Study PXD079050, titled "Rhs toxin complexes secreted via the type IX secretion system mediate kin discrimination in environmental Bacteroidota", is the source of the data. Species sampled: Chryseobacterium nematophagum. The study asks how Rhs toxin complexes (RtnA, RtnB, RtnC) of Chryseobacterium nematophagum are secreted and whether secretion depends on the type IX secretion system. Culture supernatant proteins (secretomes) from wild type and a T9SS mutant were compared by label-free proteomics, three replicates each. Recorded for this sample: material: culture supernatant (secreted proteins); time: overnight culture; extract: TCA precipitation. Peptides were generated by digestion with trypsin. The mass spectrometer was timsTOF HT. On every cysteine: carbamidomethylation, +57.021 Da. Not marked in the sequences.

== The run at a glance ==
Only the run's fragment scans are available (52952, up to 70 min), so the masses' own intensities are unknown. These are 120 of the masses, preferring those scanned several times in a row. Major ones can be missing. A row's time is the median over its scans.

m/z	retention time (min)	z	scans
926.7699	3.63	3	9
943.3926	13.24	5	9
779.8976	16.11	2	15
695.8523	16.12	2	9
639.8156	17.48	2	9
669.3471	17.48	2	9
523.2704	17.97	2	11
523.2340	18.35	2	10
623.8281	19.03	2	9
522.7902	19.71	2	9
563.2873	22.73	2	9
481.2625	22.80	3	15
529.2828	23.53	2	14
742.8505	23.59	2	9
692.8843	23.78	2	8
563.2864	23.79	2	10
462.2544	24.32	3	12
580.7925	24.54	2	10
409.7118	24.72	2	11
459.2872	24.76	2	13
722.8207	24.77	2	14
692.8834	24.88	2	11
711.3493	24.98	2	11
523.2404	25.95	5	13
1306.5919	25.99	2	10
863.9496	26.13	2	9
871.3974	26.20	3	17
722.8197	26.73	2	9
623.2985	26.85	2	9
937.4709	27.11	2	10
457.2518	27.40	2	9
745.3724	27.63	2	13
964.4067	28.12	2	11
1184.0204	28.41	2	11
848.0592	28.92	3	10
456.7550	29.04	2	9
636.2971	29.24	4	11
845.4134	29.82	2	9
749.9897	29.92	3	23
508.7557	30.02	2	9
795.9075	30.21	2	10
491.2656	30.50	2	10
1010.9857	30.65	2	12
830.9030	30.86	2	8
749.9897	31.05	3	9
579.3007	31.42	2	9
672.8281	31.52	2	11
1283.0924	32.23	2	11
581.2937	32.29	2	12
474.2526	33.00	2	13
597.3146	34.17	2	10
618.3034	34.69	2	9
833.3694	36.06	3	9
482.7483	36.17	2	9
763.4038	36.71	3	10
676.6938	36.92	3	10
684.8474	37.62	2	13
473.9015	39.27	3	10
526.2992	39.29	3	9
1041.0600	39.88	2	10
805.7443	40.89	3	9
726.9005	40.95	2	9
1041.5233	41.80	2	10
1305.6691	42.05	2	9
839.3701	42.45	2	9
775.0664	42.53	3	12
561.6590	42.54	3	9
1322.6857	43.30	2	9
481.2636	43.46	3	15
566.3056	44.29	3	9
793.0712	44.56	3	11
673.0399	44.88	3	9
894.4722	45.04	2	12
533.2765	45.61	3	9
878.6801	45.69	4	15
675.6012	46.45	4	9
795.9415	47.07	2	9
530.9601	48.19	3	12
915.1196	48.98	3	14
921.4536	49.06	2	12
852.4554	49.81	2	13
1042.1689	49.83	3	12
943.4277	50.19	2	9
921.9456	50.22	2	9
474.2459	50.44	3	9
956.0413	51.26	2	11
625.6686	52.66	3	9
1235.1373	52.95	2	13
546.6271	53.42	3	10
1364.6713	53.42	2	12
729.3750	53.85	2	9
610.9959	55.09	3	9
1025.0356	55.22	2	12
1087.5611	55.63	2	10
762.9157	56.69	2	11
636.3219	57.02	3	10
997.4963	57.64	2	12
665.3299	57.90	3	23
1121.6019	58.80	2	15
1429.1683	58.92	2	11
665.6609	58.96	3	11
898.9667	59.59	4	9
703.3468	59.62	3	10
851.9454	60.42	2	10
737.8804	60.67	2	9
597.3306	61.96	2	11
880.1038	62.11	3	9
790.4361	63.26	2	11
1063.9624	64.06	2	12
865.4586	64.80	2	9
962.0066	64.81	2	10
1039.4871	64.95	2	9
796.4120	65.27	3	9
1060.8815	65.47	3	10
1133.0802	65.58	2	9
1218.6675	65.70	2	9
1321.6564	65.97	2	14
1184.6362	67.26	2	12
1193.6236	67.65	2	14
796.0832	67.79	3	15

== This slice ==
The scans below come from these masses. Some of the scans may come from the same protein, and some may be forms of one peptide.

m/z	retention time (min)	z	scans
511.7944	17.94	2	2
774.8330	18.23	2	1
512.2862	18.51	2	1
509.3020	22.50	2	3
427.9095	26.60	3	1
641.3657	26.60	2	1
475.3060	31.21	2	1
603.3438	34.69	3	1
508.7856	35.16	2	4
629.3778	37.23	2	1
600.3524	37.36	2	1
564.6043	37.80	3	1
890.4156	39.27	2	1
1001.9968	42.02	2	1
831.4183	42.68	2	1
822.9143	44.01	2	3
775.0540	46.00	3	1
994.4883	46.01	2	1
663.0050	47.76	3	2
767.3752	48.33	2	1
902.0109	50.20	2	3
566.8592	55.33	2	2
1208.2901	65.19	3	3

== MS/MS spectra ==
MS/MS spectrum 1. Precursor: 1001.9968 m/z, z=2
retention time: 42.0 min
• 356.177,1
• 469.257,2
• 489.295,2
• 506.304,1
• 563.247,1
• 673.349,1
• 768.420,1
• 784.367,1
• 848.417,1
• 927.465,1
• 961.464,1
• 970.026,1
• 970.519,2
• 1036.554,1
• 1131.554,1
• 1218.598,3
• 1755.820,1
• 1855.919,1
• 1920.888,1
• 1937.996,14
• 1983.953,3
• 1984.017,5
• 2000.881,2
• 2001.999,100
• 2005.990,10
Leading candidate: AFHIDEALNGM[+15.9949]AIDKWR
ID confidence: 90%
Other possibilities: none close
From: Uncharacterized protein (D1632_00145, A0A3M7LEV2)
Ions assigned:
• 356.177,1 = b3+
• 469.257,2 = b4+
• 489.295,2 = y3+
• 506.304,1 = ?
• 563.247,1 = ?
• 673.349,1 = ?
• 768.420,1 = ?
• 784.367,1 = b7+
• 848.417,1 = ?
• 927.465,1 = ?
• 961.464,1 = ?
• 970.026,1 = ?
• 970.519,2 = ?
• 1036.554,1 = ?
• 1131.554,1 = ?
• 1218.598,3 = ?
• 1755.820,1 = ?
• 1855.919,1 = ?
• 1920.888,1 = ?
• 1937.996,14 = ?
• 1983.953,3 = ?
• 1984.017,5 = ?
• 2000.881,2 = ?
• 2001.999,100 = ?
• 2005.990,10 = ?

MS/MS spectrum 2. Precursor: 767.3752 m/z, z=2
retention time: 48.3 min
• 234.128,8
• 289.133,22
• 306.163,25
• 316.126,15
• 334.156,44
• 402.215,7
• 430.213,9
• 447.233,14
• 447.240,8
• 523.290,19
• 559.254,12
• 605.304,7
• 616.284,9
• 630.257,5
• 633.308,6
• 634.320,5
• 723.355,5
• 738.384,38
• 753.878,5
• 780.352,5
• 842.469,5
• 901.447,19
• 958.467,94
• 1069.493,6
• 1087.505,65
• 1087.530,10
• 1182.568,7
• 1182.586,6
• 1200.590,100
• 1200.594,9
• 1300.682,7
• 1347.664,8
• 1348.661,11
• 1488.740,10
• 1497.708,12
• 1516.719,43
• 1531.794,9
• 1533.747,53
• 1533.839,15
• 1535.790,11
Leading candidate: WFLEGYSQTFQK
ID confidence: 99%
Other possibilities: none close
From: Uncharacterized protein (D1632_00145, A0A3M7LEV2)
Ions assigned:
• 234.128,8 = ?
• 289.133,22 = ?
• 306.163,25 = a2+
• 316.126,15 = ?
• 334.156,44 = b2+
• 402.215,7 = ?
• 430.213,9 = ?
• 447.233,14 = ?
• 447.240,8 = b3+
• 523.290,19 = y4+
• 559.254,12 = ?
• 605.304,7 = ?
• 616.284,9 = ?
• 630.257,5 = ?
• 633.308,6 = b5+
• 634.320,5 = y5-NH3+
• 723.355,5 = ?
• 738.384,38 = y6+
• 753.878,5 = ?
• 780.352,5 = ?
• 842.469,5 = ?
• 901.447,19 = y7+
• 958.467,94 = y8+
• 1069.493,6 = y9-H2O+
• 1087.505,65 = y9+
• 1087.530,10 = ?
• 1182.568,7 = ?
• 1182.586,6 = y10-H2O+
• 1200.590,100 = y10+
• 1200.594,9 = ?
• 1300.682,7 = ?
• 1347.664,8 = y11+
• 1348.661,11 = y11+ iso1
• 1488.740,10 = ?
• 1497.708,12 = ?
• 1516.719,43 = ?
• 1531.794,9 = ?
• 1533.747,53 = p+
• 1533.839,15 = ?
• 1535.790,11 = ?

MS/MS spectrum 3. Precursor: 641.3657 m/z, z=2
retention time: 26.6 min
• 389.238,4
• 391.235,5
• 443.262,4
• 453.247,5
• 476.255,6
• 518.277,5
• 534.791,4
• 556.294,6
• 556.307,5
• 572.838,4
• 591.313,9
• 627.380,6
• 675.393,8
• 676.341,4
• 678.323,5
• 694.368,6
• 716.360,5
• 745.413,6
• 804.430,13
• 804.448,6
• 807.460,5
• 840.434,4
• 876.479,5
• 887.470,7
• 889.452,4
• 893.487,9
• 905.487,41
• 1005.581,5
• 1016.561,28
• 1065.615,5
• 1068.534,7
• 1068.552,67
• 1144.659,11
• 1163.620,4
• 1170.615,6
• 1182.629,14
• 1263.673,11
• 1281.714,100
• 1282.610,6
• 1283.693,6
Leading candidate: HKASLNLELEK
ID confidence: 90%
Other possibilities: none close
From: Uncharacterized protein (D1632_00145, A0A3M7LEV2)
Ions assigned:
• 389.238,4 = y3+
• 391.235,5 = ?
• 443.262,4 = ?
• 453.247,5 = ?
• 476.255,6 = ?
• 518.277,5 = y4+
• 534.791,4 = ?
• 556.294,6 = ?
• 556.307,5 = ?
• 572.838,4 = y10++
• 591.313,9 = ?
• 627.380,6 = ?
• 675.393,8 = ?
• 676.341,4 = ?
• 678.323,5 = ?
• 694.368,6 = ?
• 716.360,5 = ?
• 745.413,6 = y6+
• 804.430,13 = ?
• 804.448,6 = ?
• 807.460,5 = ?
• 840.434,4 = ?
• 876.479,5 = ?
• 887.470,7 = ?
• 889.452,4 = ?
• 893.487,9 = b8+
• 905.487,41 = ?
• 1005.581,5 = ?
• 1016.561,28 = y9+
• 1065.615,5 = ?
• 1068.534,7 = ?
• 1068.552,67 = ?
• 1144.659,11 = y10+
• 1163.620,4 = ?
• 1170.615,6 = ?
• 1182.629,14 = ?
• 1263.673,11 = ?
• 1281.714,100 = p+
• 1282.610,6 = ?
• 1283.693,6 = ?
Apparently also in the isolation window: VIYTEQRPFK, 2+, precursor 640.86. Ions: y3+ at 391.235 | y5+ at 675.393 | y7+ at 905.487 | y8+ at 1068.552

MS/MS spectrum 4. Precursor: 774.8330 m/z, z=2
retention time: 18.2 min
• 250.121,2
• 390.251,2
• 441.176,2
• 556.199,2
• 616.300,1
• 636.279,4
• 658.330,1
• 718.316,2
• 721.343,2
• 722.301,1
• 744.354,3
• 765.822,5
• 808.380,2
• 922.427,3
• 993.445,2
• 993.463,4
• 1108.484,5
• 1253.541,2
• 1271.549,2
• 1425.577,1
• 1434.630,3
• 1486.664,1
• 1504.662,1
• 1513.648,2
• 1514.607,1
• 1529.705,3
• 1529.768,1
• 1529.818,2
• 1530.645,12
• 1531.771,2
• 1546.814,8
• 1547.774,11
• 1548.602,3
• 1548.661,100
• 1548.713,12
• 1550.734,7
Leading candidate: NYYDANSSEDSRK
ID confidence: 99%
Other possibilities: none close
From: Uncharacterized protein (D1632_00145, A0A3M7LEV2)
Ions assigned:
• 250.121,2 = a2+
• 390.251,2 = y3+
• 441.176,2 = b3+
• 556.199,2 = b4+
• 616.300,1 = y5-H2O+
• 636.279,4 = y11++
• 658.330,1 = ?
• 718.316,2 = ?
• 721.343,2 = y6+
• 722.301,1 = ?
• 744.354,3 = ?
• 765.822,5 = p-H2O++
• 808.380,2 = y7+
• 922.427,3 = y8+
• 993.445,2 = ?
• 993.463,4 = y9+
• 1108.484,5 = y10+
• 1253.541,2 = y11-H2O+
• 1271.549,2 = y11+
• 1425.577,1 = ?
• 1434.630,3 = y12+
• 1486.664,1 = ?
• 1504.662,1 = ?
• 1513.648,2 = ?
• 1514.607,1 = ?
• 1529.705,3 = ?
• 1529.768,1 = ?
• 1529.818,2 = ?
• 1530.645,12 = ?
• 1531.771,2 = ?
• 1546.814,8 = ?
• 1547.774,11 = ?
• 1548.602,3 = ?
• 1548.661,100 = p+
• 1548.713,12 = ?
• 1550.734,7 = ?

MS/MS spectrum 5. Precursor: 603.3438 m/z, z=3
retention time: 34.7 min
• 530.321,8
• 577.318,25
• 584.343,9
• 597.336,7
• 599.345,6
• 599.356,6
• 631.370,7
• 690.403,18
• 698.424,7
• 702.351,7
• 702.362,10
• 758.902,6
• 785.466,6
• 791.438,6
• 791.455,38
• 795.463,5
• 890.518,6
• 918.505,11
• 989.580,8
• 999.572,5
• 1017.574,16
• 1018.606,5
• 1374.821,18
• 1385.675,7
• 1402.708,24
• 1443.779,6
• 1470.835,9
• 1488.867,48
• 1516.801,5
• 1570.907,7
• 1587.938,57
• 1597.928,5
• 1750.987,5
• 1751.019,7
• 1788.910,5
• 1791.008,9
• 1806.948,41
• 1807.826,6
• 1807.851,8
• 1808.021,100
Leading candidate: GYVNIKDKVTITELSK
ID confidence: 99%
Other possibilities: none close
From: Uncharacterized protein (D1632_00145, A0A3M7LEV2)
Ions assigned:
• 530.321,8 = ?
• 577.318,25 = y5+
• 584.343,9 = ?
• 597.336,7 = p-H2O+++
• 599.345,6 = ?
• 599.356,6 = ?
• 631.370,7 = y11++
• 690.403,18 = y6+
• 698.424,7 = ?
• 702.351,7 = ?
• 702.362,10 = ?
• 758.902,6 = ?
• 785.466,6 = y14-H2O++
• 791.438,6 = ?
• 791.455,38 = y7+
• 795.463,5 = ?
• 890.518,6 = y8+
• 918.505,11 = b8+
• 989.580,8 = a9+
• 999.572,5 = b9-H2O+
• 1017.574,16 = b9+
• 1018.606,5 = y9+
• 1374.821,18 = y12+
• 1385.675,7 = ?
• 1402.708,24 = ?
• 1443.779,6 = b13-H2O+
• 1470.835,9 = y13-H2O+
• 1488.867,48 = y13+
• 1516.801,5 = ?
• 1570.907,7 = y14-NH3+
• 1587.938,57 = y14+
• 1597.928,5 = ?
• 1750.987,5 = y15+
• 1751.019,7 = ?
• 1788.910,5 = ?
• 1791.008,9 = ?
• 1806.948,41 = ?
• 1807.826,6 = ?
• 1807.851,8 = ?
• 1808.021,100 = p+

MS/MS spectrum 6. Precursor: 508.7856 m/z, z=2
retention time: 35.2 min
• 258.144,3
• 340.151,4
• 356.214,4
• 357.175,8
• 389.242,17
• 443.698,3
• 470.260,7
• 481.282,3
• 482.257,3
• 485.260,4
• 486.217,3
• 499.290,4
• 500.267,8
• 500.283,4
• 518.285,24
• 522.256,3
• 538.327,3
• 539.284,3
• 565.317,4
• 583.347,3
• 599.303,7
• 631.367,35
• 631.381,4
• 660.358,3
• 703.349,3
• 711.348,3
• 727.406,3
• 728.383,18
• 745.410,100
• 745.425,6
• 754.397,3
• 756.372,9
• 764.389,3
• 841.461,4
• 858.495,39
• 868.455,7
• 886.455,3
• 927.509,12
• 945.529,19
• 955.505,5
Relative to scan 3, this peptide measures about 265.16 Da lighter. Recurring here: that scan's y3+, y4+ and y6+.
Leading candidate: ASLNLELEK
ID confidence: 99%
Other possibilities: none close
From: Uncharacterized protein (D1632_00145, A0A3M7LEV2)
Ions assigned:
• 258.144,3 = y2-H2O+
• 340.151,4 = ?
• 356.214,4 = ?
• 357.175,8 = internal NLE
• 389.242,17 = y3+
• 443.698,3 = ?
• 470.260,7 = internal LNLE
• 481.282,3 = b5-H2O+
• 482.257,3 = b5-NH3+
• 485.260,4 = internal LELE
• 486.217,3 = ?
• 499.290,4 = b5+
• 500.267,8 = p-NH3++
• 500.283,4 = ?
• 518.285,24 = y4+
• 522.256,3 = ?
• 538.327,3 = ?
• 539.284,3 = ?
• 565.317,4 = ?
• 583.347,3 = ?
• 599.303,7 = ?
• 631.367,35 = y5+
• 631.381,4 = ?
• 660.358,3 = ?
• 703.349,3 = ?
• 711.348,3 = ?
• 727.406,3 = y6-H2O+
• 728.383,18 = y6-NH3+
• 745.410,100 = y6+
• 745.425,6 = ?
• 754.397,3 = ?
• 756.372,9 = ?
• 764.389,3 = ?
• 841.461,4 = y7-NH3+
• 858.495,39 = y7+
• 868.455,7 = ?
• 886.455,3 = ?
• 927.509,12 = y8-H2O+
• 945.529,19 = y8+
• 955.505,5 = ?

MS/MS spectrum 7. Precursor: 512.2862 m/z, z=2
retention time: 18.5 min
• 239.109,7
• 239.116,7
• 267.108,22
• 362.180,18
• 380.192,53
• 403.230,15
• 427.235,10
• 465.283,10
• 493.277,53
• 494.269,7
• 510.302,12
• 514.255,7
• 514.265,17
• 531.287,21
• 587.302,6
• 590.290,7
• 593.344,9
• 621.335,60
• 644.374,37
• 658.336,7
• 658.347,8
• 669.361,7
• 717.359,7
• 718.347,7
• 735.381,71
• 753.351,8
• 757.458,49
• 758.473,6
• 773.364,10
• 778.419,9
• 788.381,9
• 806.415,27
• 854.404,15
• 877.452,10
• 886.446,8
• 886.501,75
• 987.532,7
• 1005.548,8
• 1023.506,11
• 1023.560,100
Leading candidate: HQ[+0.9840]IIQNAAK
ID confidence: 99%
Other possibilities: none close
From: Uncharacterized protein (D1632_00145, A0A3M7LEV2)
Ions assigned:
• 239.109,7 = ?
• 239.116,7 = a2+
• 267.108,22 = b2+
• 362.180,18 = b3-H2O+
• 380.192,53 = b3+
• 403.230,15 = y4+
• 427.235,10 = ?
• 465.283,10 = a4+
• 493.277,53 = b4+
• 494.269,7 = ?
• 510.302,12 = ?
• 514.255,7 = ?
• 514.265,17 = y5-NH3+
• 531.287,21 = y5+
• 587.302,6 = ?
• 590.290,7 = ?
• 593.344,9 = a5+
• 621.335,60 = b5+
• 644.374,37 = y6+
• 658.336,7 = ?
• 658.347,8 = ?
• 669.361,7 = ?
• 717.359,7 = ?
• 718.347,7 = b6-NH3+
• 735.381,71 = b6+
• 753.351,8 = ?
• 757.458,49 = y7+
• 758.473,6 = ?
• 773.364,10 = ?
• 778.419,9 = a7+
• 788.381,9 = ?
• 806.415,27 = b7+
• 854.404,15 = ?
• 877.452,10 = b8+
• 886.446,8 = ?
• 886.501,75 = y8+
• 987.532,7 = ?
• 1005.548,8 = ?
• 1023.506,11 = ?
• 1023.560,100 = p+

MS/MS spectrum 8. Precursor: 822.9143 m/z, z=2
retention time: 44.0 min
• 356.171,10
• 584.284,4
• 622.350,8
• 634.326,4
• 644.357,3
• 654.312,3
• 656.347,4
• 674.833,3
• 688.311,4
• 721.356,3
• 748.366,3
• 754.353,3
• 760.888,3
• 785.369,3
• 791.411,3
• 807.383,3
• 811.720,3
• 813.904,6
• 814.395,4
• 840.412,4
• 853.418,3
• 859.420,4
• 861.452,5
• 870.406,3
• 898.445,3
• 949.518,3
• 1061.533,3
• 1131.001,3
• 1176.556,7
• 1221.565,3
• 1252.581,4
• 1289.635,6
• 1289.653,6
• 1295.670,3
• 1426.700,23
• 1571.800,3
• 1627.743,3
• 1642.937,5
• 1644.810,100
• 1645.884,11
Leading candidate: AFHIDEALNGMAIDK
ID confidence: 99%
Other possibilities: none close
From: Uncharacterized protein (D1632_00145, A0A3M7LEV2)
Ions assigned:
• 356.171,10 = b3+
• 584.284,4 = b5+
• 622.350,8 = ?
• 634.326,4 = y6+
• 644.357,3 = ?
• 654.312,3 = ?
• 656.347,4 = ?
• 674.833,3 = ?
• 688.311,4 = ?
• 721.356,3 = ?
• 748.366,3 = y7+
• 754.353,3 = ?
• 760.888,3 = ?
• 785.369,3 = ?
• 791.411,3 = ?
• 807.383,3 = ?
• 811.720,3 = ?
• 813.904,6 = p-H2O++
• 814.395,4 = p-NH3++
• 840.412,4 = ?
• 853.418,3 = ?
• 859.420,4 = ?
• 861.452,5 = y8+
• 870.406,3 = ?
• 898.445,3 = ?
• 949.518,3 = ?
• 1061.533,3 = y10+
• 1131.001,3 = ?
• 1176.556,7 = y11+
• 1221.565,3 = ?
• 1252.581,4 = b12-H2O+
• 1289.635,6 = y12+
• 1289.653,6 = ?
• 1295.670,3 = ?
• 1426.700,23 = y13+
• 1571.800,3 = ?
• 1627.743,3 = ?
• 1642.937,5 = ?
• 1644.810,100 = p+
• 1645.884,11 = ?

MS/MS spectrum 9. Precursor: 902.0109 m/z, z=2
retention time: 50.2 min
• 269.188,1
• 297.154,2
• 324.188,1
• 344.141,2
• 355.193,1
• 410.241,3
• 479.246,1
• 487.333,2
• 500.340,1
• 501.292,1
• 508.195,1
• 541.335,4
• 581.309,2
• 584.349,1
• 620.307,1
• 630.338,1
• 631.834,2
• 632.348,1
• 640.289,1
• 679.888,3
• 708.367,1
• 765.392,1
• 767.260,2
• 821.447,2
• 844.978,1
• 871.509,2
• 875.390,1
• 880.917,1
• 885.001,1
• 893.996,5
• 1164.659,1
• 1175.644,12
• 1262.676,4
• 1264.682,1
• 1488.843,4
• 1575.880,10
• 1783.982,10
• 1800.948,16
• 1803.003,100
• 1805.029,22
Leading candidate: NISLLSPEKIQEYIR
ID confidence: 99%
Other possibilities: none close
From: Uncharacterized protein (D1632_00145, A0A3M7LEV2)
Ions assigned:
• 269.188,1 = ?
• 297.154,2 = b3-H2O+
• 324.188,1 = ?
• 344.141,2 = ?
• 355.193,1 = ?
• 410.241,3 = b4-H2O+
• 479.246,1 = ?
• 487.333,2 = ?
• 500.340,1 = ?
• 501.292,1 = ?
• 508.195,1 = ?
• 541.335,4 = b5+
• 581.309,2 = ?
• 584.349,1 = ?
• 620.307,1 = ?
• 630.338,1 = ?
• 631.834,2 = y10++
• 632.348,1 = ?
• 640.289,1 = ?
• 679.888,3 = ?
• 708.367,1 = y5+
• 765.392,1 = ?
• 767.260,2 = ?
• 821.447,2 = y6+
• 844.978,1 = y14++
• 871.509,2 = ?
• 875.390,1 = ?
• 880.917,1 = ?
• 885.001,1 = ?
• 893.996,5 = ?
• 1164.659,1 = ?
• 1175.644,12 = y9+
• 1262.676,4 = y10+
• 1264.682,1 = ?
• 1488.843,4 = y12+
• 1575.880,10 = y13+
• 1783.982,10 = ?
• 1800.948,16 = ?
• 1803.003,100 = p+
• 1805.029,22 = ?

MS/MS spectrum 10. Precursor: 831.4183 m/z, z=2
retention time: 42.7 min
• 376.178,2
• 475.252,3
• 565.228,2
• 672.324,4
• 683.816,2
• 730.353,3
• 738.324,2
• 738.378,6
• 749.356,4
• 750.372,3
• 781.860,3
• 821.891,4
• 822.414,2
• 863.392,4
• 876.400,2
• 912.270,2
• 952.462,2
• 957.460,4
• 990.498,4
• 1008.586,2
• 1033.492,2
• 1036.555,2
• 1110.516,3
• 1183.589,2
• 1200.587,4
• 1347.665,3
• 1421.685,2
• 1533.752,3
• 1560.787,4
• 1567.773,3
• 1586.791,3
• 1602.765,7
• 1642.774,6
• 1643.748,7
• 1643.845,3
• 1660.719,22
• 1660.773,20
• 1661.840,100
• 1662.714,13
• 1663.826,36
Compared with scan 2, this peptide measures about 128.09 Da heavier. Recurring here: that scan's y6+, y10+ and y11+.
Leading candidate: KWFLEGYSQTFQK
ID confidence: 90%
Other possibilities: none close
From: Uncharacterized protein (D1632_00145, A0A3M7LEV2)
Ions assigned:
• 376.178,2 = ?
• 475.252,3 = ?
• 565.228,2 = ?
• 672.324,4 = ?
• 683.816,2 = ?
• 730.353,3 = ?
• 738.324,2 = ?
• 738.378,6 = y6+
• 749.356,4 = b12-H2O++
• 750.372,3 = ?
• 781.860,3 = ?
• 821.891,4 = ?
• 822.414,2 = p-H2O++
• 863.392,4 = ?
• 876.400,2 = ?
• 912.270,2 = ?
• 952.462,2 = ?
• 957.460,4 = ?
• 990.498,4 = ?
• 1008.586,2 = ?
• 1033.492,2 = ?
• 1036.555,2 = ?
• 1110.516,3 = ?
• 1183.589,2 = ?
• 1200.587,4 = y10+
• 1347.665,3 = y11+
• 1421.685,2 = ?
• 1533.752,3 = y12+
• 1560.787,4 = ?
• 1567.773,3 = ?
• 1586.791,3 = ?
• 1602.765,7 = ?
• 1642.774,6 = ?
• 1643.748,7 = ?
• 1643.845,3 = ?
• 1660.719,22 = ?
• 1660.773,20 = ?
• 1661.840,100 = p+
• 1662.714,13 = ?
• 1663.826,36 = ?

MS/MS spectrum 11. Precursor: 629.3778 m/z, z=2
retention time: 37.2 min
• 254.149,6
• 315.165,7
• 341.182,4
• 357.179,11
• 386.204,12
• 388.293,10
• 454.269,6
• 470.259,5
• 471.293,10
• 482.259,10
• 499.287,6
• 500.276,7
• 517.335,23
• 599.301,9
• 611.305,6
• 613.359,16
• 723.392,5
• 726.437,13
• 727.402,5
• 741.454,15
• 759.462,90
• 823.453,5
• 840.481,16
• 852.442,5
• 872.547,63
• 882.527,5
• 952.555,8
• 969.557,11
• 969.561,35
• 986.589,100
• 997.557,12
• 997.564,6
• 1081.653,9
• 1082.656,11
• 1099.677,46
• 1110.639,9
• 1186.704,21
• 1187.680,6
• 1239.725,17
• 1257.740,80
Against scan 6, this peptide measures about 241.18 Da heavier. The peaks in common include that scan's b5+. Shifted by that mass: scan 6's y4+ to 759.462 (y6+ here), y5+ to 872.547 (y7+ here), y6+ to 986.589 (y8+ here), y7+ to 1099.677 (y9+ here), y8+ to 1186.704 (y10+ here).
Leading candidate: ASLNLELEKIK
ID confidence: 99%
Other possibilities: none close
From: Uncharacterized protein (D1632_00145, A0A3M7LEV2)
Ions assigned:
• 254.149,6 = b3-H2O+
• 315.165,7 = internal SLN
• 341.182,4 = ?
• 357.179,11 = internal NLE
• 386.204,12 = b4+
• 388.293,10 = y3+
• 454.269,6 = ?
• 470.259,5 = internal LNLE
• 471.293,10 = a5+
• 482.259,10 = b5-NH3+
• 499.287,6 = b5+
• 500.276,7 = internal ELEK
• 517.335,23 = y4+
• 599.301,9 = ?
• 611.305,6 = b6-NH3+
• 613.359,16 = ?
• 723.392,5 = ?
• 726.437,13 = ?
• 727.402,5 = ?
• 741.454,15 = y6-H2O+
• 759.462,90 = y6+
• 823.453,5 = ?
• 840.481,16 = ?
• 852.442,5 = b8-H2O+
• 872.547,63 = y7+
• 882.527,5 = ?
• 952.555,8 = ?
• 969.557,11 = ?
• 969.561,35 = y8-NH3+
• 986.589,100 = y8+
• 997.557,12 = ?
• 997.564,6 = ?
• 1081.653,9 = ?
• 1082.656,11 = y9-NH3+
• 1099.677,46 = y9+
• 1110.639,9 = ?
• 1186.704,21 = y10+
• 1187.680,6 = ?
• 1239.725,17 = ?
• 1257.740,80 = p+

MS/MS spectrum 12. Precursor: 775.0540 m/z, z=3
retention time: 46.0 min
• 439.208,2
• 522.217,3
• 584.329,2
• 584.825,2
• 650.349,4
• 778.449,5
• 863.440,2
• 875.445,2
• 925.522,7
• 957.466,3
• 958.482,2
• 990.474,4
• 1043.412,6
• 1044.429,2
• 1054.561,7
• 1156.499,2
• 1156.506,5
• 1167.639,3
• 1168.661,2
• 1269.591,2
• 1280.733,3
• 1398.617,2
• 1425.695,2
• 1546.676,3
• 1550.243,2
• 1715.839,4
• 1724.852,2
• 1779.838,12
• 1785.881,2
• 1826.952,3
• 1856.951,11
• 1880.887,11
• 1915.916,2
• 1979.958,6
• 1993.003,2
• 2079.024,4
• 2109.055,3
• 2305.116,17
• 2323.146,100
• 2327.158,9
Leading candidate: NTNHPSYNDIIEFKLENFK
ID confidence: 90%
Other possibilities: none close
From: Uncharacterized protein (D1632_00145, A0A3M7LEV2)
Ions assigned:
• 439.208,2 = ?
• 522.217,3 = b9++
• 584.329,2 = y9++
• 584.825,2 = ?
• 650.349,4 = y5+
• 778.449,5 = y6+
• 863.440,2 = ?
• 875.445,2 = ?
• 925.522,7 = y7+
• 957.466,3 = ?
• 958.482,2 = ?
• 990.474,4 = ?
• 1043.412,6 = b9+
• 1044.429,2 = ?
• 1054.561,7 = y8+
• 1156.499,2 = b10+
• 1156.506,5 = ?
• 1167.639,3 = y9+
• 1168.661,2 = ?
• 1269.591,2 = b11+
• 1280.733,3 = y10+
• 1398.617,2 = b12+
• 1425.695,2 = ?
• 1546.676,3 = ?
• 1550.243,2 = ?
• 1715.839,4 = ?
• 1724.852,2 = ?
• 1779.838,12 = ?
• 1785.881,2 = ?
• 1826.952,3 = ?
• 1856.951,11 = y15+
• 1880.887,11 = ?
• 1915.916,2 = b16+
• 1979.958,6 = ?
• 1993.003,2 = ?
• 2079.024,4 = ?
• 2109.055,3 = ?
• 2305.116,17 = ?
• 2323.146,100 = p+
• 2327.158,9 = ?
Apparently also in the isolation window: LEVVTPEEYM[+15.9949]GDIVGDLNRR, 3+, precursor 774.39. Ions: y15+ at 1779.838 | y16+ at 1880.887 | y17+ at 1979.958 | y18+ at 2079.024

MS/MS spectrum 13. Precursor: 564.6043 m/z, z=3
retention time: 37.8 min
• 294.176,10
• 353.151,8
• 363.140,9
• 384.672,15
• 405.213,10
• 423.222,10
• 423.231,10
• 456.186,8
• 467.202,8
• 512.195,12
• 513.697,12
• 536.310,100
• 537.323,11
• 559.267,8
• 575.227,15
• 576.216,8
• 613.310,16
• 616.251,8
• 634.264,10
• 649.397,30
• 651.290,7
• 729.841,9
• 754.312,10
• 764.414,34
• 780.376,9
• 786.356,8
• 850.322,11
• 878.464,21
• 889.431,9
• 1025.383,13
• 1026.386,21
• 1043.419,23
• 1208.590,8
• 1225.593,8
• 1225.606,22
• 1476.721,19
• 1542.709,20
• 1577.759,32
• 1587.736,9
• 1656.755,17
Relative to scan 12, the neutral mass is about 631.35 Da lighter. Recurring here: scan 12's b9+. Moved by the same mass: that scan's y7+ to 294.176 (y2+ here), y8+ to 423.222 (y3+ here), y10+ to 649.397 (y5+ here), y15+ to 1225.606 (y10+ here).
Leading candidate: NTNHPSYNDIIEFK
ID confidence: 99%
Other possibilities: none close
From: Uncharacterized protein (D1632_00145, A0A3M7LEV2)
Ions assigned:
• 294.176,10 = y2+
• 353.151,8 = ?
• 363.140,9 = ?
• 384.672,15 = ?
• 405.213,10 = y3-H2O+
• 423.222,10 = y3+
• 423.231,10 = ?
• 456.186,8 = b8-NH3++
• 467.202,8 = b4+
• 512.195,12 = ?
• 513.697,12 = b9-NH3++
• 536.310,100 = y4+
• 537.323,11 = ?
• 559.267,8 = ?
• 575.227,15 = ?
• 576.216,8 = ?
• 613.310,16 = y10++
• 616.251,8 = ?
• 634.264,10 = b6-NH3+
• 649.397,30 = y5+
• 651.290,7 = b6+
• 729.841,9 = y12-H2O++
• 754.312,10 = ?
• 764.414,34 = y6+
• 780.376,9 = y13-H2O++
• 786.356,8 = ?
• 850.322,11 = ?
• 878.464,21 = y7+
• 889.431,9 = ?
• 1025.383,13 = ?
• 1026.386,21 = b9-NH3+
• 1043.419,23 = b9+
• 1208.590,8 = y10-NH3+
• 1225.593,8 = ?
• 1225.606,22 = y10+
• 1476.721,19 = y12+
• 1542.709,20 = ?
• 1577.759,32 = y13+
• 1587.736,9 = ?
• 1656.755,17 = ?

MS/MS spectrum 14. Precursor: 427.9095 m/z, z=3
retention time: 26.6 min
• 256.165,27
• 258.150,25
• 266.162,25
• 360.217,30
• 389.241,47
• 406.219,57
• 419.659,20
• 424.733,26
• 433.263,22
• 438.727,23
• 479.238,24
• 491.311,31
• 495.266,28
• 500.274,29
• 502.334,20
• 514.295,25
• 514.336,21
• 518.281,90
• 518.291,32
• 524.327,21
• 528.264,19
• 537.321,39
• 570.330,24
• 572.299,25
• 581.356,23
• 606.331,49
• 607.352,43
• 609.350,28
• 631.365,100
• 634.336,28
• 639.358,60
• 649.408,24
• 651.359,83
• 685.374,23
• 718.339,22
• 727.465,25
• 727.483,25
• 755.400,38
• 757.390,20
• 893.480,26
Same neutral mass as scan 3, at another charge and at about the same time. The peaks in common include scan 3's b8+, y3+ and y4+.
Leading candidate: HKASLNLELEK
ID confidence: 98%
Other possibilities: none close
From: Uncharacterized protein (D1632_00145, A0A3M7LEV2)
Ions assigned:
• 256.165,27 = ?
• 258.150,25 = ?
• 266.162,25 = b2+
• 360.217,30 = ?
• 389.241,47 = y3+
• 406.219,57 = b4-H2O+
• 419.659,20 = ?
• 424.733,26 = ?
• 433.263,22 = ?
• 438.727,23 = b8-NH3++
• 479.238,24 = ?
• 491.311,31 = ?
• 495.266,28 = b9-NH3++
• 500.274,29 = y4-H2O+
• 502.334,20 = ?
• 514.295,25 = ?
• 514.336,21 = ?
• 518.281,90 = y4+
• 518.291,32 = ?
• 524.327,21 = ?
• 528.264,19 = ?
• 537.321,39 = b5+
• 570.330,24 = ?
• 572.299,25 = ?
• 581.356,23 = ?
• 606.331,49 = ?
• 607.352,43 = ?
• 609.350,28 = ?
• 631.365,100 = y5+
• 634.336,28 = b6-NH3+
• 639.358,60 = ?
• 649.408,24 = ?
• 651.359,83 = b6+
• 685.374,23 = ?
• 718.339,22 = ?
• 727.465,25 = ?
• 727.483,25 = ?
• 755.400,38 = ?
• 757.390,20 = ?
• 893.480,26 = b8+

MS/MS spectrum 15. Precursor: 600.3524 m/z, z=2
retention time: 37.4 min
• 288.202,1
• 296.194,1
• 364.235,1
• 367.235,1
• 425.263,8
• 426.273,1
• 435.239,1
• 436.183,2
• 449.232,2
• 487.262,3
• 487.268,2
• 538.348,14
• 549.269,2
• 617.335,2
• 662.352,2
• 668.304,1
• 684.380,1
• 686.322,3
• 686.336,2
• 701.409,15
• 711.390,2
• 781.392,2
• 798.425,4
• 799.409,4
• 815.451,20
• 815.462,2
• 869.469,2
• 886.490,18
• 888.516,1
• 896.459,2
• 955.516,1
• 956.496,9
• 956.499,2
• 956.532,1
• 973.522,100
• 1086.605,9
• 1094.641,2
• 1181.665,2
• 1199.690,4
Leading candidate: LISANYLHLR
ID confidence: 99%
Other possibilities: none close
From: Uncharacterized protein (D1632_00145, A0A3M7LEV2)
Ions assigned:
• 288.202,1 = y2+
• 296.194,1 = b3-H2O+
• 364.235,1 = internal LHL
• 367.235,1 = b4-H2O+
• 425.263,8 = y3+
• 426.273,1 = ?
• 435.239,1 = y7-NH3++
• 436.183,2 = internal SANY
• 449.232,2 = ?
• 487.262,3 = y8++
• 487.268,2 = ?
• 538.348,14 = y4+
• 549.269,2 = ?
• 617.335,2 = ?
• 662.352,2 = b6+
• 668.304,1 = ?
• 684.380,1 = y5-NH3+
• 686.322,3 = ?
• 686.336,2 = ?
• 701.409,15 = y5+
• 711.390,2 = ?
• 781.392,2 = ?
• 798.425,4 = y6-NH3+
• 799.409,4 = ?
• 815.451,20 = y6+
• 815.462,2 = ?
• 869.469,2 = y7-NH3+
• 886.490,18 = y7+
• 888.516,1 = ?
• 896.459,2 = ?
• 955.516,1 = y8-H2O+
• 956.496,9 = y8-NH3+
• 956.499,2 = ?
• 956.532,1 = ?
• 973.522,100 = y8+
• 1086.605,9 = y9+
• 1094.641,2 = ?
• 1181.665,2 = ?
• 1199.690,4 = p+

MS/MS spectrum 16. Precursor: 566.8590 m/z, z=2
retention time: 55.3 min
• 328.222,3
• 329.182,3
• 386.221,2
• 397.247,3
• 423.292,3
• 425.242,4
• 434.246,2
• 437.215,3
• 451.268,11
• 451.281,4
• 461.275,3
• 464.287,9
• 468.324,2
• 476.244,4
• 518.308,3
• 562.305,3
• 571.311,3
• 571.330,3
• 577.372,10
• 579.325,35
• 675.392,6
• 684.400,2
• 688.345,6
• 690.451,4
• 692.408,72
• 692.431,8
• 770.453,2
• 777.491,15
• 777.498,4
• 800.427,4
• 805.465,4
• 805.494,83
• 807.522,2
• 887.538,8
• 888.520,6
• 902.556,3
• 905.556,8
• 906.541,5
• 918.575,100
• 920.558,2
Leading candidate: TIILLQYIR
ID confidence: 99%
Other possibilities: none close
From: GDP-mannose pyrophosphatase (nudK, A0A3M7TK54)
Ions assigned:
• 328.222,3 = b3+
• 329.182,3 = ?
• 386.221,2 = ?
• 397.247,3 = ?
• 423.292,3 = b4-H2O+
• 425.242,4 = ?
• 434.246,2 = ?
• 437.215,3 = ?
• 451.268,11 = y3+
• 451.281,4 = y7-NH3++
• 461.275,3 = ?
• 464.287,9 = ?
• 468.324,2 = ?
• 476.244,4 = ?
• 518.308,3 = ?
• 562.305,3 = y4-NH3+
• 571.311,3 = ?
• 571.330,3 = ?
• 577.372,10 = ?
• 579.325,35 = y4+
• 675.392,6 = ?
• 684.400,2 = ?
• 688.345,6 = ?
• 690.451,4 = ?
• 692.408,72 = y5+
• 692.431,8 = ?
• 770.453,2 = ?
• 777.491,15 = ?
• 777.498,4 = ?
• 800.427,4 = ?
• 805.465,4 = ?
• 805.494,83 = y6+
• 807.522,2 = ?
• 887.538,8 = ?
• 888.520,6 = ?
• 902.556,3 = ?
• 905.556,8 = ?
• 906.541,5 = ?
• 918.575,100 = y7+
• 920.558,2 = ?

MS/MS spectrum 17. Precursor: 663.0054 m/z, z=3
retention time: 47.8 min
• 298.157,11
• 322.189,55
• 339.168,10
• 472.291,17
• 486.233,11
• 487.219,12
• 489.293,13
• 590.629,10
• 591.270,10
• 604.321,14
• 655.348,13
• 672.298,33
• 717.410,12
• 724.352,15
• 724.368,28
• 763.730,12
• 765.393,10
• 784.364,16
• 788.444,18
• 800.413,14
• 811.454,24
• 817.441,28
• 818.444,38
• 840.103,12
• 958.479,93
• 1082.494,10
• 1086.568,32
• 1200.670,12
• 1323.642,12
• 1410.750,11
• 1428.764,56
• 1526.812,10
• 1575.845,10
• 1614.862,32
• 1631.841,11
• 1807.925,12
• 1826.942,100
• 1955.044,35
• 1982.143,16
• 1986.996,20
Leading candidate: AFHIDEALNGMAIDKWR
ID confidence: 90%
Other possibilities: none close
From: Uncharacterized protein (D1632_00145, A0A3M7LEV2)
Ions assigned:
• 298.157,11 = ?
• 322.189,55 = ?
• 339.168,10 = ?
• 472.291,17 = ?
• 486.233,11 = ?
• 487.219,12 = ?
• 489.293,13 = y3+
• 590.629,10 = ?
• 591.270,10 = b11-H2O++
• 604.321,14 = y4+
• 655.348,13 = ?
• 672.298,33 = ?
• 717.410,12 = y5+
• 724.352,15 = ?
• 724.368,28 = ?
• 763.730,12 = ?
• 765.393,10 = ?
• 784.364,16 = b7+
• 788.444,18 = y6+
• 800.413,14 = ?
• 811.454,24 = ?
• 817.441,28 = ?
• 818.444,38 = ?
• 840.103,12 = ?
• 958.479,93 = y16++
• 1082.494,10 = ?
• 1086.568,32 = ?
• 1200.670,12 = ?
• 1323.642,12 = ?
• 1410.750,11 = ?
• 1428.764,56 = ?
• 1526.812,10 = ?
• 1575.845,10 = ?
• 1614.862,32 = ?
• 1631.841,11 = y14+
• 1807.925,12 = ?
• 1826.942,100 = ?
• 1955.044,35 = ?
• 1982.143,16 = ?
• 1986.996,20 = p+

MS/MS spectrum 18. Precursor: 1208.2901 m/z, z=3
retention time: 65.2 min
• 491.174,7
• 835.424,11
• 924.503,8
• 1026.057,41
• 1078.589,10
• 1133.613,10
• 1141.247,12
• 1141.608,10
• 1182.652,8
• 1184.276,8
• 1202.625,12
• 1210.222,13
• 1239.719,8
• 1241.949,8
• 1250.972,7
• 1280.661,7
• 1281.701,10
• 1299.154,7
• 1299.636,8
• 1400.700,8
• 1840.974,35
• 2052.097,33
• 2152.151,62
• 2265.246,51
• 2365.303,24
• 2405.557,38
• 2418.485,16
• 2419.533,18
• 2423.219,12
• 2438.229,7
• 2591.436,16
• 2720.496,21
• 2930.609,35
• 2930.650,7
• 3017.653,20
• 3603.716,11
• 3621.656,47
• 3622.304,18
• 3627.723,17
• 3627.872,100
Leading candidate: SNSSDDSPLENLVLTPLPDGTYKELLVSYNLTK
ID confidence: 90%
Other possibilities: none close
From: Uncharacterized protein (D1632_00145, A0A3M7LEV2)
Ions assigned:
• 491.174,7 = b5+
• 835.424,11 = ?
• 924.503,8 = ?
• 1026.057,41 = y18++
• 1078.589,10 = ?
• 1133.613,10 = ?
• 1141.247,12 = ?
• 1141.608,10 = ?
• 1182.652,8 = y21++
• 1184.276,8 = ?
• 1202.625,12 = ?
• 1210.222,13 = ?
• 1239.719,8 = ?
• 1241.949,8 = ?
• 1250.972,7 = ?
• 1280.661,7 = ?
• 1281.701,10 = ?
• 1299.154,7 = ?
• 1299.636,8 = ?
• 1400.700,8 = ?
• 1840.974,35 = y16+
• 2052.097,33 = ?
• 2152.151,62 = y19+
• 2265.246,51 = y20+
• 2365.303,24 = ?
• 2405.557,38 = ?
• 2418.485,16 = ?
• 2419.533,18 = ?
• 2423.219,12 = ?
• 2438.229,7 = ?
• 2591.436,16 = y23+
• 2720.496,21 = y24+
• 2930.609,35 = y26+
• 2930.650,7 = ?
• 3017.653,20 = y27+
• 3603.716,11 = ?
• 3621.656,47 = ?
• 3622.304,18 = ?
• 3627.723,17 = ?
• 3627.872,100 = ?

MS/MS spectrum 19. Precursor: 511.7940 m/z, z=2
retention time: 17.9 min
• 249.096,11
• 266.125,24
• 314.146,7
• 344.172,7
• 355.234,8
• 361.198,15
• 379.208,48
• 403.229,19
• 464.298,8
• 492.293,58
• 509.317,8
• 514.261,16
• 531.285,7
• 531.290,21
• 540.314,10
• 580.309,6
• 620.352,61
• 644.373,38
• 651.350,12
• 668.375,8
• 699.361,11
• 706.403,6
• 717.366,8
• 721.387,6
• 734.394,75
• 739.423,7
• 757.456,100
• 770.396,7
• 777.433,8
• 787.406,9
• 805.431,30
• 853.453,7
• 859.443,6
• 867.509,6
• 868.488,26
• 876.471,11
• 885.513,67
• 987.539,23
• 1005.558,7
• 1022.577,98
Relative to scan 7, this peptide measures about 0.98 Da lighter. Recurring here: scan 7's y4+, y5+, y6+ and y7+. Shifted by that mass: that scan's b2+ to 266.125, b3+ to 379.208, b4+ to 492.293, b5+ to 620.352, b6+ to 734.394.
Leading candidate: HQIIQNAAK
ID confidence: 99%
Other possibilities: none close
From: Uncharacterized protein (D1632_00145, A0A3M7LEV2)
Ions assigned:
• 249.096,11 = b2-NH3+
• 266.125,24 = b2+
• 314.146,7 = internal QNA
• 344.172,7 = ?
• 355.234,8 = internal QII
• 361.198,15 = b3-H2O+
• 379.208,48 = b3+
• 403.229,19 = y4+
• 464.298,8 = a4+
• 492.293,58 = b4+
• 509.317,8 = ?
• 514.261,16 = y5-NH3+
• 531.285,7 = ?
• 531.290,21 = y5+
• 540.314,10 = ?
• 580.309,6 = ?
• 620.352,61 = b5+
• 644.373,38 = y6+
• 651.350,12 = ?
• 668.375,8 = ?
• 699.361,11 = ?
• 706.403,6 = a6+
• 717.366,8 = b6-NH3+
• 721.387,6 = ?
• 734.394,75 = b6+
• 739.423,7 = ?
• 757.456,100 = y7+
• 770.396,7 = ?
• 777.433,8 = a7+
• 787.406,9 = ?
• 805.431,30 = b7+
• 853.453,7 = ?
• 859.443,6 = b8-NH3+
• 867.509,6 = ?
• 868.488,26 = y8-NH3+
• 876.471,11 = b8+
• 885.513,67 = y8+
• 987.539,23 = ?
• 1005.558,7 = ?
• 1022.577,98 = p+

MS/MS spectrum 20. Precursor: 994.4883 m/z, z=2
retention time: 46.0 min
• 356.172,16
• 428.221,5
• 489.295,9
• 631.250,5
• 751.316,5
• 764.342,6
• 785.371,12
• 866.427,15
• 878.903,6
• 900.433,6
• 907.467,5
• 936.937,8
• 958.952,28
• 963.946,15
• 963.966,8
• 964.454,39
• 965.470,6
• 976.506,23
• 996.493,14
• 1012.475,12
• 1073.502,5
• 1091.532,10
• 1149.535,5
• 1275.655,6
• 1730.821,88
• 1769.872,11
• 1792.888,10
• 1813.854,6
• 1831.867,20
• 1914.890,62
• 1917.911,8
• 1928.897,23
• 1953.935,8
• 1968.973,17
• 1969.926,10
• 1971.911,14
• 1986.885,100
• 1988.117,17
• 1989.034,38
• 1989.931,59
Against scan 8, the neutral mass is about 343.15 Da heavier. Recurring here: scan 8's b3+. Shifted by that mass: scan 8's y7+ to 1091.532 (y9+ here), y13+ to 1769.872 (y15+ here).
Leading candidate: AFHIDEALN[+0.9840]GMAIDKWR
ID confidence: 99%
Other possibilities: none close
From: Uncharacterized protein (D1632_00145, A0A3M7LEV2)
Ions assigned:
• 356.172,16 = b3+
• 428.221,5 = ?
• 489.295,9 = y3+
• 631.250,5 = ?
• 751.316,5 = ?
• 764.342,6 = ?
• 785.371,12 = ?
• 866.427,15 = ?
• 878.903,6 = ?
• 900.433,6 = ?
• 907.467,5 = ?
• 936.937,8 = ?
• 958.952,28 = ?
• 963.946,15 = ?
• 963.966,8 = ?
• 964.454,39 = ?
• 965.470,6 = ?
• 976.506,23 = y8+
• 996.493,14 = ?
• 1012.475,12 = b9+
• 1073.502,5 = ?
• 1091.532,10 = y9+
• 1149.535,5 = ?
• 1275.655,6 = y11+
• 1730.821,88 = ?
• 1769.872,11 = y15+
• 1792.888,10 = ?
• 1813.854,6 = b16+
• 1831.867,20 = ?
• 1914.890,62 = ?
• 1917.911,8 = ?
• 1928.897,23 = ?
• 1953.935,8 = ?
• 1968.973,17 = ?
• 1969.926,10 = ?
• 1971.911,14 = ?
• 1986.885,100 = ?
• 1988.117,17 = ?
• 1989.034,38 = ?
• 1989.931,59 = ?

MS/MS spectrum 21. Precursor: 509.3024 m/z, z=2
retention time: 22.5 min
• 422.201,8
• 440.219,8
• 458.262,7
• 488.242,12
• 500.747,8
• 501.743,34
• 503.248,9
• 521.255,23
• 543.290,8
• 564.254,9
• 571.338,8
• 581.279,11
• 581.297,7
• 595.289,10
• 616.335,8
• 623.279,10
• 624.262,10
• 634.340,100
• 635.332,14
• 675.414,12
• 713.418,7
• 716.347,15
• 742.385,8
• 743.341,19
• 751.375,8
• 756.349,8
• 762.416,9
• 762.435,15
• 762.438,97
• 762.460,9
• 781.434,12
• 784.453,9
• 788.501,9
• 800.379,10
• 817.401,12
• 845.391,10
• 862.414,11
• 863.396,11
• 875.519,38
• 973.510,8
Leading candidate: AAIKLTDASK
ID confidence: 99%
Other possibilities: none close
From: Uncharacterized protein (D1632_00145, A0A3M7LEV2)
Ions assigned:
• 422.201,8 = ?
• 440.219,8 = ?
• 458.262,7 = internal KLTD
• 488.242,12 = ?
• 500.747,8 = ?
• 501.743,34 = ?
• 503.248,9 = y5-H2O+
• 521.255,23 = y5+
• 543.290,8 = ?
• 564.254,9 = ?
• 571.338,8 = ?
• 581.279,11 = ?
• 581.297,7 = ?
• 595.289,10 = ?
• 616.335,8 = y6-H2O+
• 623.279,10 = ?
• 624.262,10 = ?
• 634.340,100 = y6+
• 635.332,14 = ?
• 675.414,12 = ?
• 713.418,7 = b7+
• 716.347,15 = ?
• 742.385,8 = ?
• 743.341,19 = ?
• 751.375,8 = ?
• 756.349,8 = ?
• 762.416,9 = ?
• 762.435,15 = y7+
• 762.438,97 = ?
• 762.460,9 = ?
• 781.434,12 = ?
• 784.453,9 = b8+
• 788.501,9 = ?
• 800.379,10 = ?
• 817.401,12 = ?
• 845.391,10 = ?
• 862.414,11 = ?
• 863.396,11 = ?
• 875.519,38 = y8+
• 973.510,8 = ?

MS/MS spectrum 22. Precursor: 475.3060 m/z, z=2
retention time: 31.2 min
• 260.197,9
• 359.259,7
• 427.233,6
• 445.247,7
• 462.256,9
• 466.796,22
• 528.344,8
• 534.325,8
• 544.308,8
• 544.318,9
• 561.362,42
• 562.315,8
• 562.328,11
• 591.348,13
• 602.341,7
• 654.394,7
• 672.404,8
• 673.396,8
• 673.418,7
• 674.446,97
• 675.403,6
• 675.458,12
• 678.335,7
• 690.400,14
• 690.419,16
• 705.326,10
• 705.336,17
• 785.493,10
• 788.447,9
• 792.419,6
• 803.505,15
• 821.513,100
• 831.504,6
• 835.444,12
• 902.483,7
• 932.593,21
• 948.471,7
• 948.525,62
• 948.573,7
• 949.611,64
Leading candidate: KFITTVLK
ID confidence: 99%
Other possibilities: none close
From: Uncharacterized protein (D1632_00145, A0A3M7LEV2)
Ions assigned:
• 260.197,9 = y2+
• 359.259,7 = ?
• 427.233,6 = ?
• 445.247,7 = ?
• 462.256,9 = ?
• 466.796,22 = p-NH3++
• 528.344,8 = ?
• 534.325,8 = ?
• 544.308,8 = ?
• 544.318,9 = ?
• 561.362,42 = y5+
• 562.315,8 = ?
• 562.328,11 = ?
• 591.348,13 = b5+
• 602.341,7 = ?
• 654.394,7 = ?
• 672.404,8 = b6-H2O+
• 673.396,8 = b6-NH3+
• 673.418,7 = ?
• 674.446,97 = y6+
• 675.403,6 = ?
• 675.458,12 = ?
• 678.335,7 = ?
• 690.400,14 = ?
• 690.419,16 = b6+
• 705.326,10 = ?
• 705.336,17 = ?
• 785.493,10 = b7-H2O+
• 788.447,9 = ?
• 792.419,6 = ?
• 803.505,15 = b7+
• 821.513,100 = y7+
• 831.504,6 = ?
• 835.444,12 = ?
• 902.483,7 = ?
• 932.593,21 = ?
• 948.471,7 = ?
• 948.525,62 = ?
• 948.573,7 = ?
• 949.611,64 = p+

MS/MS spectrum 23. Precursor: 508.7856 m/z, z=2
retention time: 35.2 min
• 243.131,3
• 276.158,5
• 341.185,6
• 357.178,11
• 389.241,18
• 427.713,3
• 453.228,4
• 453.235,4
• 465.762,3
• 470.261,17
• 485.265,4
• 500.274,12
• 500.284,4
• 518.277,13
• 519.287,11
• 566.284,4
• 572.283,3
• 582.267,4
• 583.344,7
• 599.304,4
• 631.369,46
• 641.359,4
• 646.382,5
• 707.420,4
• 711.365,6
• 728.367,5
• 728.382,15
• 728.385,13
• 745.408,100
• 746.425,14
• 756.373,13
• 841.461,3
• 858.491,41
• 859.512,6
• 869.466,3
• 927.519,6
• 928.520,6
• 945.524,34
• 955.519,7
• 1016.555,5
Same precursor as scan 6 and at about the same time. Recurring here: that scan's y3+, y4+, y5+, y6+, y7+ and y8+.
Leading candidate: ASLNLELEK
ID confidence: 99%
Other possibilities: none close
From: Uncharacterized protein (D1632_00145, A0A3M7LEV2)
Ions assigned:
• 243.131,3 = internal LE
• 276.158,5 = y2+
• 341.185,6 = ?
• 357.178,11 = internal NLE
• 389.241,18 = y3+
• 427.713,3 = ?
• 453.228,4 = ?
• 453.235,4 = ?
• 465.762,3 = ?
• 470.261,17 = internal LNLE
• 485.265,4 = ?
• 500.274,12 = p-NH3++
• 500.284,4 = ?
• 518.277,13 = y4+
• 519.287,11 = ?
• 566.284,4 = ?
• 572.283,3 = ?
• 582.267,4 = ?
• 583.344,7 = ?
• 599.304,4 = ?
• 631.369,46 = y5+
• 641.359,4 = ?
• 646.382,5 = ?
• 707.420,4 = ?
• 711.365,6 = ?
• 728.367,5 = ?
• 728.382,15 = y6-NH3+
• 728.385,13 = ?
• 745.408,100 = y6+
• 746.425,14 = ?
• 756.373,13 = ?
• 841.461,3 = y7-NH3+
• 858.491,41 = y7+
• 859.512,6 = ?
• 869.466,3 = ?
• 927.519,6 = y8-H2O+
• 928.520,6 = y8-H2O+ iso1
• 945.524,34 = y8+
• 955.519,7 = ?
• 1016.555,5 = p+

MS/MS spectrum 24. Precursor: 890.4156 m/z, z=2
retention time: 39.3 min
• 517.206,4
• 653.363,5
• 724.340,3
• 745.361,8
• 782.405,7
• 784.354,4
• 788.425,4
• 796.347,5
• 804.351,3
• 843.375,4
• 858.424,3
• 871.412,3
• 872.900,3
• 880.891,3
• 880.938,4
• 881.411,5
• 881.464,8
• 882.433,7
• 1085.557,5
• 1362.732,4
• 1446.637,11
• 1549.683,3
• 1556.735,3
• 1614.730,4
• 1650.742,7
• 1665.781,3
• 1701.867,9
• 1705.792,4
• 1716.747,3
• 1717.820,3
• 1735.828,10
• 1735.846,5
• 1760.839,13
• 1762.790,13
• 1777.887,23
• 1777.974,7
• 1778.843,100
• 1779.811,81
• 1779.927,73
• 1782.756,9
Leading candidate: GAGM[+15.9949]TTCGFVETYTIR
ID confidence: 90%
Other possibilities: none close
From: Uncharacterized protein (D1632_00145, A0A3M7LEV2)
Ions assigned:
• 517.206,4 = b6-H2O+
• 653.363,5 = y5+
• 724.340,3 = y12++
• 745.361,8 = ?
• 782.405,7 = y6+
• 784.354,4 = ?
• 788.425,4 = ?
• 796.347,5 = ?
• 804.351,3 = ?
• 843.375,4 = ?
• 858.424,3 = ?
• 871.412,3 = ?
• 872.900,3 = ?
• 880.891,3 = ?
• 880.938,4 = ?
• 881.411,5 = p-H2O++
• 881.464,8 = y7+
• 882.433,7 = ?
• 1085.557,5 = y9+
• 1362.732,4 = ?
• 1446.637,11 = ?
• 1549.683,3 = ?
• 1556.735,3 = ?
• 1614.730,4 = ?
• 1650.742,7 = ?
• 1665.781,3 = ?
• 1701.867,9 = ?
• 1705.792,4 = ?
• 1716.747,3 = ?
• 1717.820,3 = ?
• 1735.828,10 = ?
• 1735.846,5 = ?
• 1760.839,13 = ?
• 1762.790,13 = ?
• 1777.887,23 = ?
• 1777.974,7 = ?
• 1778.843,100 = ?
• 1779.811,81 = ?
• 1779.927,73 = ?
• 1782.756,9 = ?

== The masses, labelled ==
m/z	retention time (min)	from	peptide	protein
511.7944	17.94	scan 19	HQIIQNAAK	Uncharacterized protein (A0A3M7LEV2)
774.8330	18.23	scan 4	NYYDANSSEDSRK	Uncharacterized protein (A0A3M7LEV2)
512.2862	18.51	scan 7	HQ[+0.9840]IIQNAAK	Uncharacterized protein (A0A3M7LEV2)
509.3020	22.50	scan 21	AAIKLTDASK	Uncharacterized protein (A0A3M7LEV2)
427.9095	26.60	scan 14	HKASLNLELEK	Uncharacterized protein (A0A3M7LEV2)
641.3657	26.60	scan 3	HKASLNLELEK	Uncharacterized protein (A0A3M7LEV2)
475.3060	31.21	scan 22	KFITTVLK	Uncharacterized protein (A0A3M7LEV2)
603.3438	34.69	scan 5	GYVNIKDKVTITELSK	Uncharacterized protein (A0A3M7LEV2)
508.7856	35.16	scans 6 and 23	ASLNLELEK	Uncharacterized protein (A0A3M7LEV2)
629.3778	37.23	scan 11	ASLNLELEKIK	Uncharacterized protein (A0A3M7LEV2)
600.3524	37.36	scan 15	LISANYLHLR	Uncharacterized protein (A0A3M7LEV2)
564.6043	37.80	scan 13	NTNHPSYNDIIEFK	Uncharacterized protein (A0A3M7LEV2)
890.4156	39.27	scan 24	GAGM[+15.9949]TTCGFVETYTIR	Uncharacterized protein (A0A3M7LEV2)
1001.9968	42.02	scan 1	AFHIDEALNGM[+15.9949]AIDKWR	Uncharacterized protein (A0A3M7LEV2)
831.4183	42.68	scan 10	KWFLEGYSQTFQK	Uncharacterized protein (A0A3M7LEV2)
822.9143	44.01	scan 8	AFHIDEALNGMAIDK	Uncharacterized protein (A0A3M7LEV2)
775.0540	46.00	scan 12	NTNHPSYNDIIEFKLENFK	Uncharacterized protein (A0A3M7LEV2)
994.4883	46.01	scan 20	AFHIDEALN[+0.9840]GMAIDKWR	Uncharacterized protein (A0A3M7LEV2)
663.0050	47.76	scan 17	AFHIDEALNGMAIDKWR	Uncharacterized protein (A0A3M7LEV2)
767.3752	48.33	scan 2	WFLEGYSQTFQK	Uncharacterized protein (A0A3M7LEV2)
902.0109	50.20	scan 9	NISLLSPEKIQEYIR	Uncharacterized protein (A0A3M7LEV2)
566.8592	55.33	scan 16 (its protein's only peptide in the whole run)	TIILLQYIR	nudK (rests on one peptide)
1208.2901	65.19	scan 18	SNSSDDSPLENLVLTPLPDGTYKELLVSYNLTK	Uncharacterized protein (A0A3M7LEV2)

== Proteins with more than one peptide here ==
- Scans 1, 2, 3, 4, 5, 6, 7, 8, 9, 10, 11, 12, 13, 14, 15, 17, 18, 19, 20, 21, 22, 23 and 24: 18 peptides of Uncharacterized protein (D1632_00145, A0A3M7LEV2). These scans cover residues 53-65, 105-137, 147-162, 171-186, 325-344, 358-385, 448-457, 566-575, 588-596 and 600-635 of its 674 residues.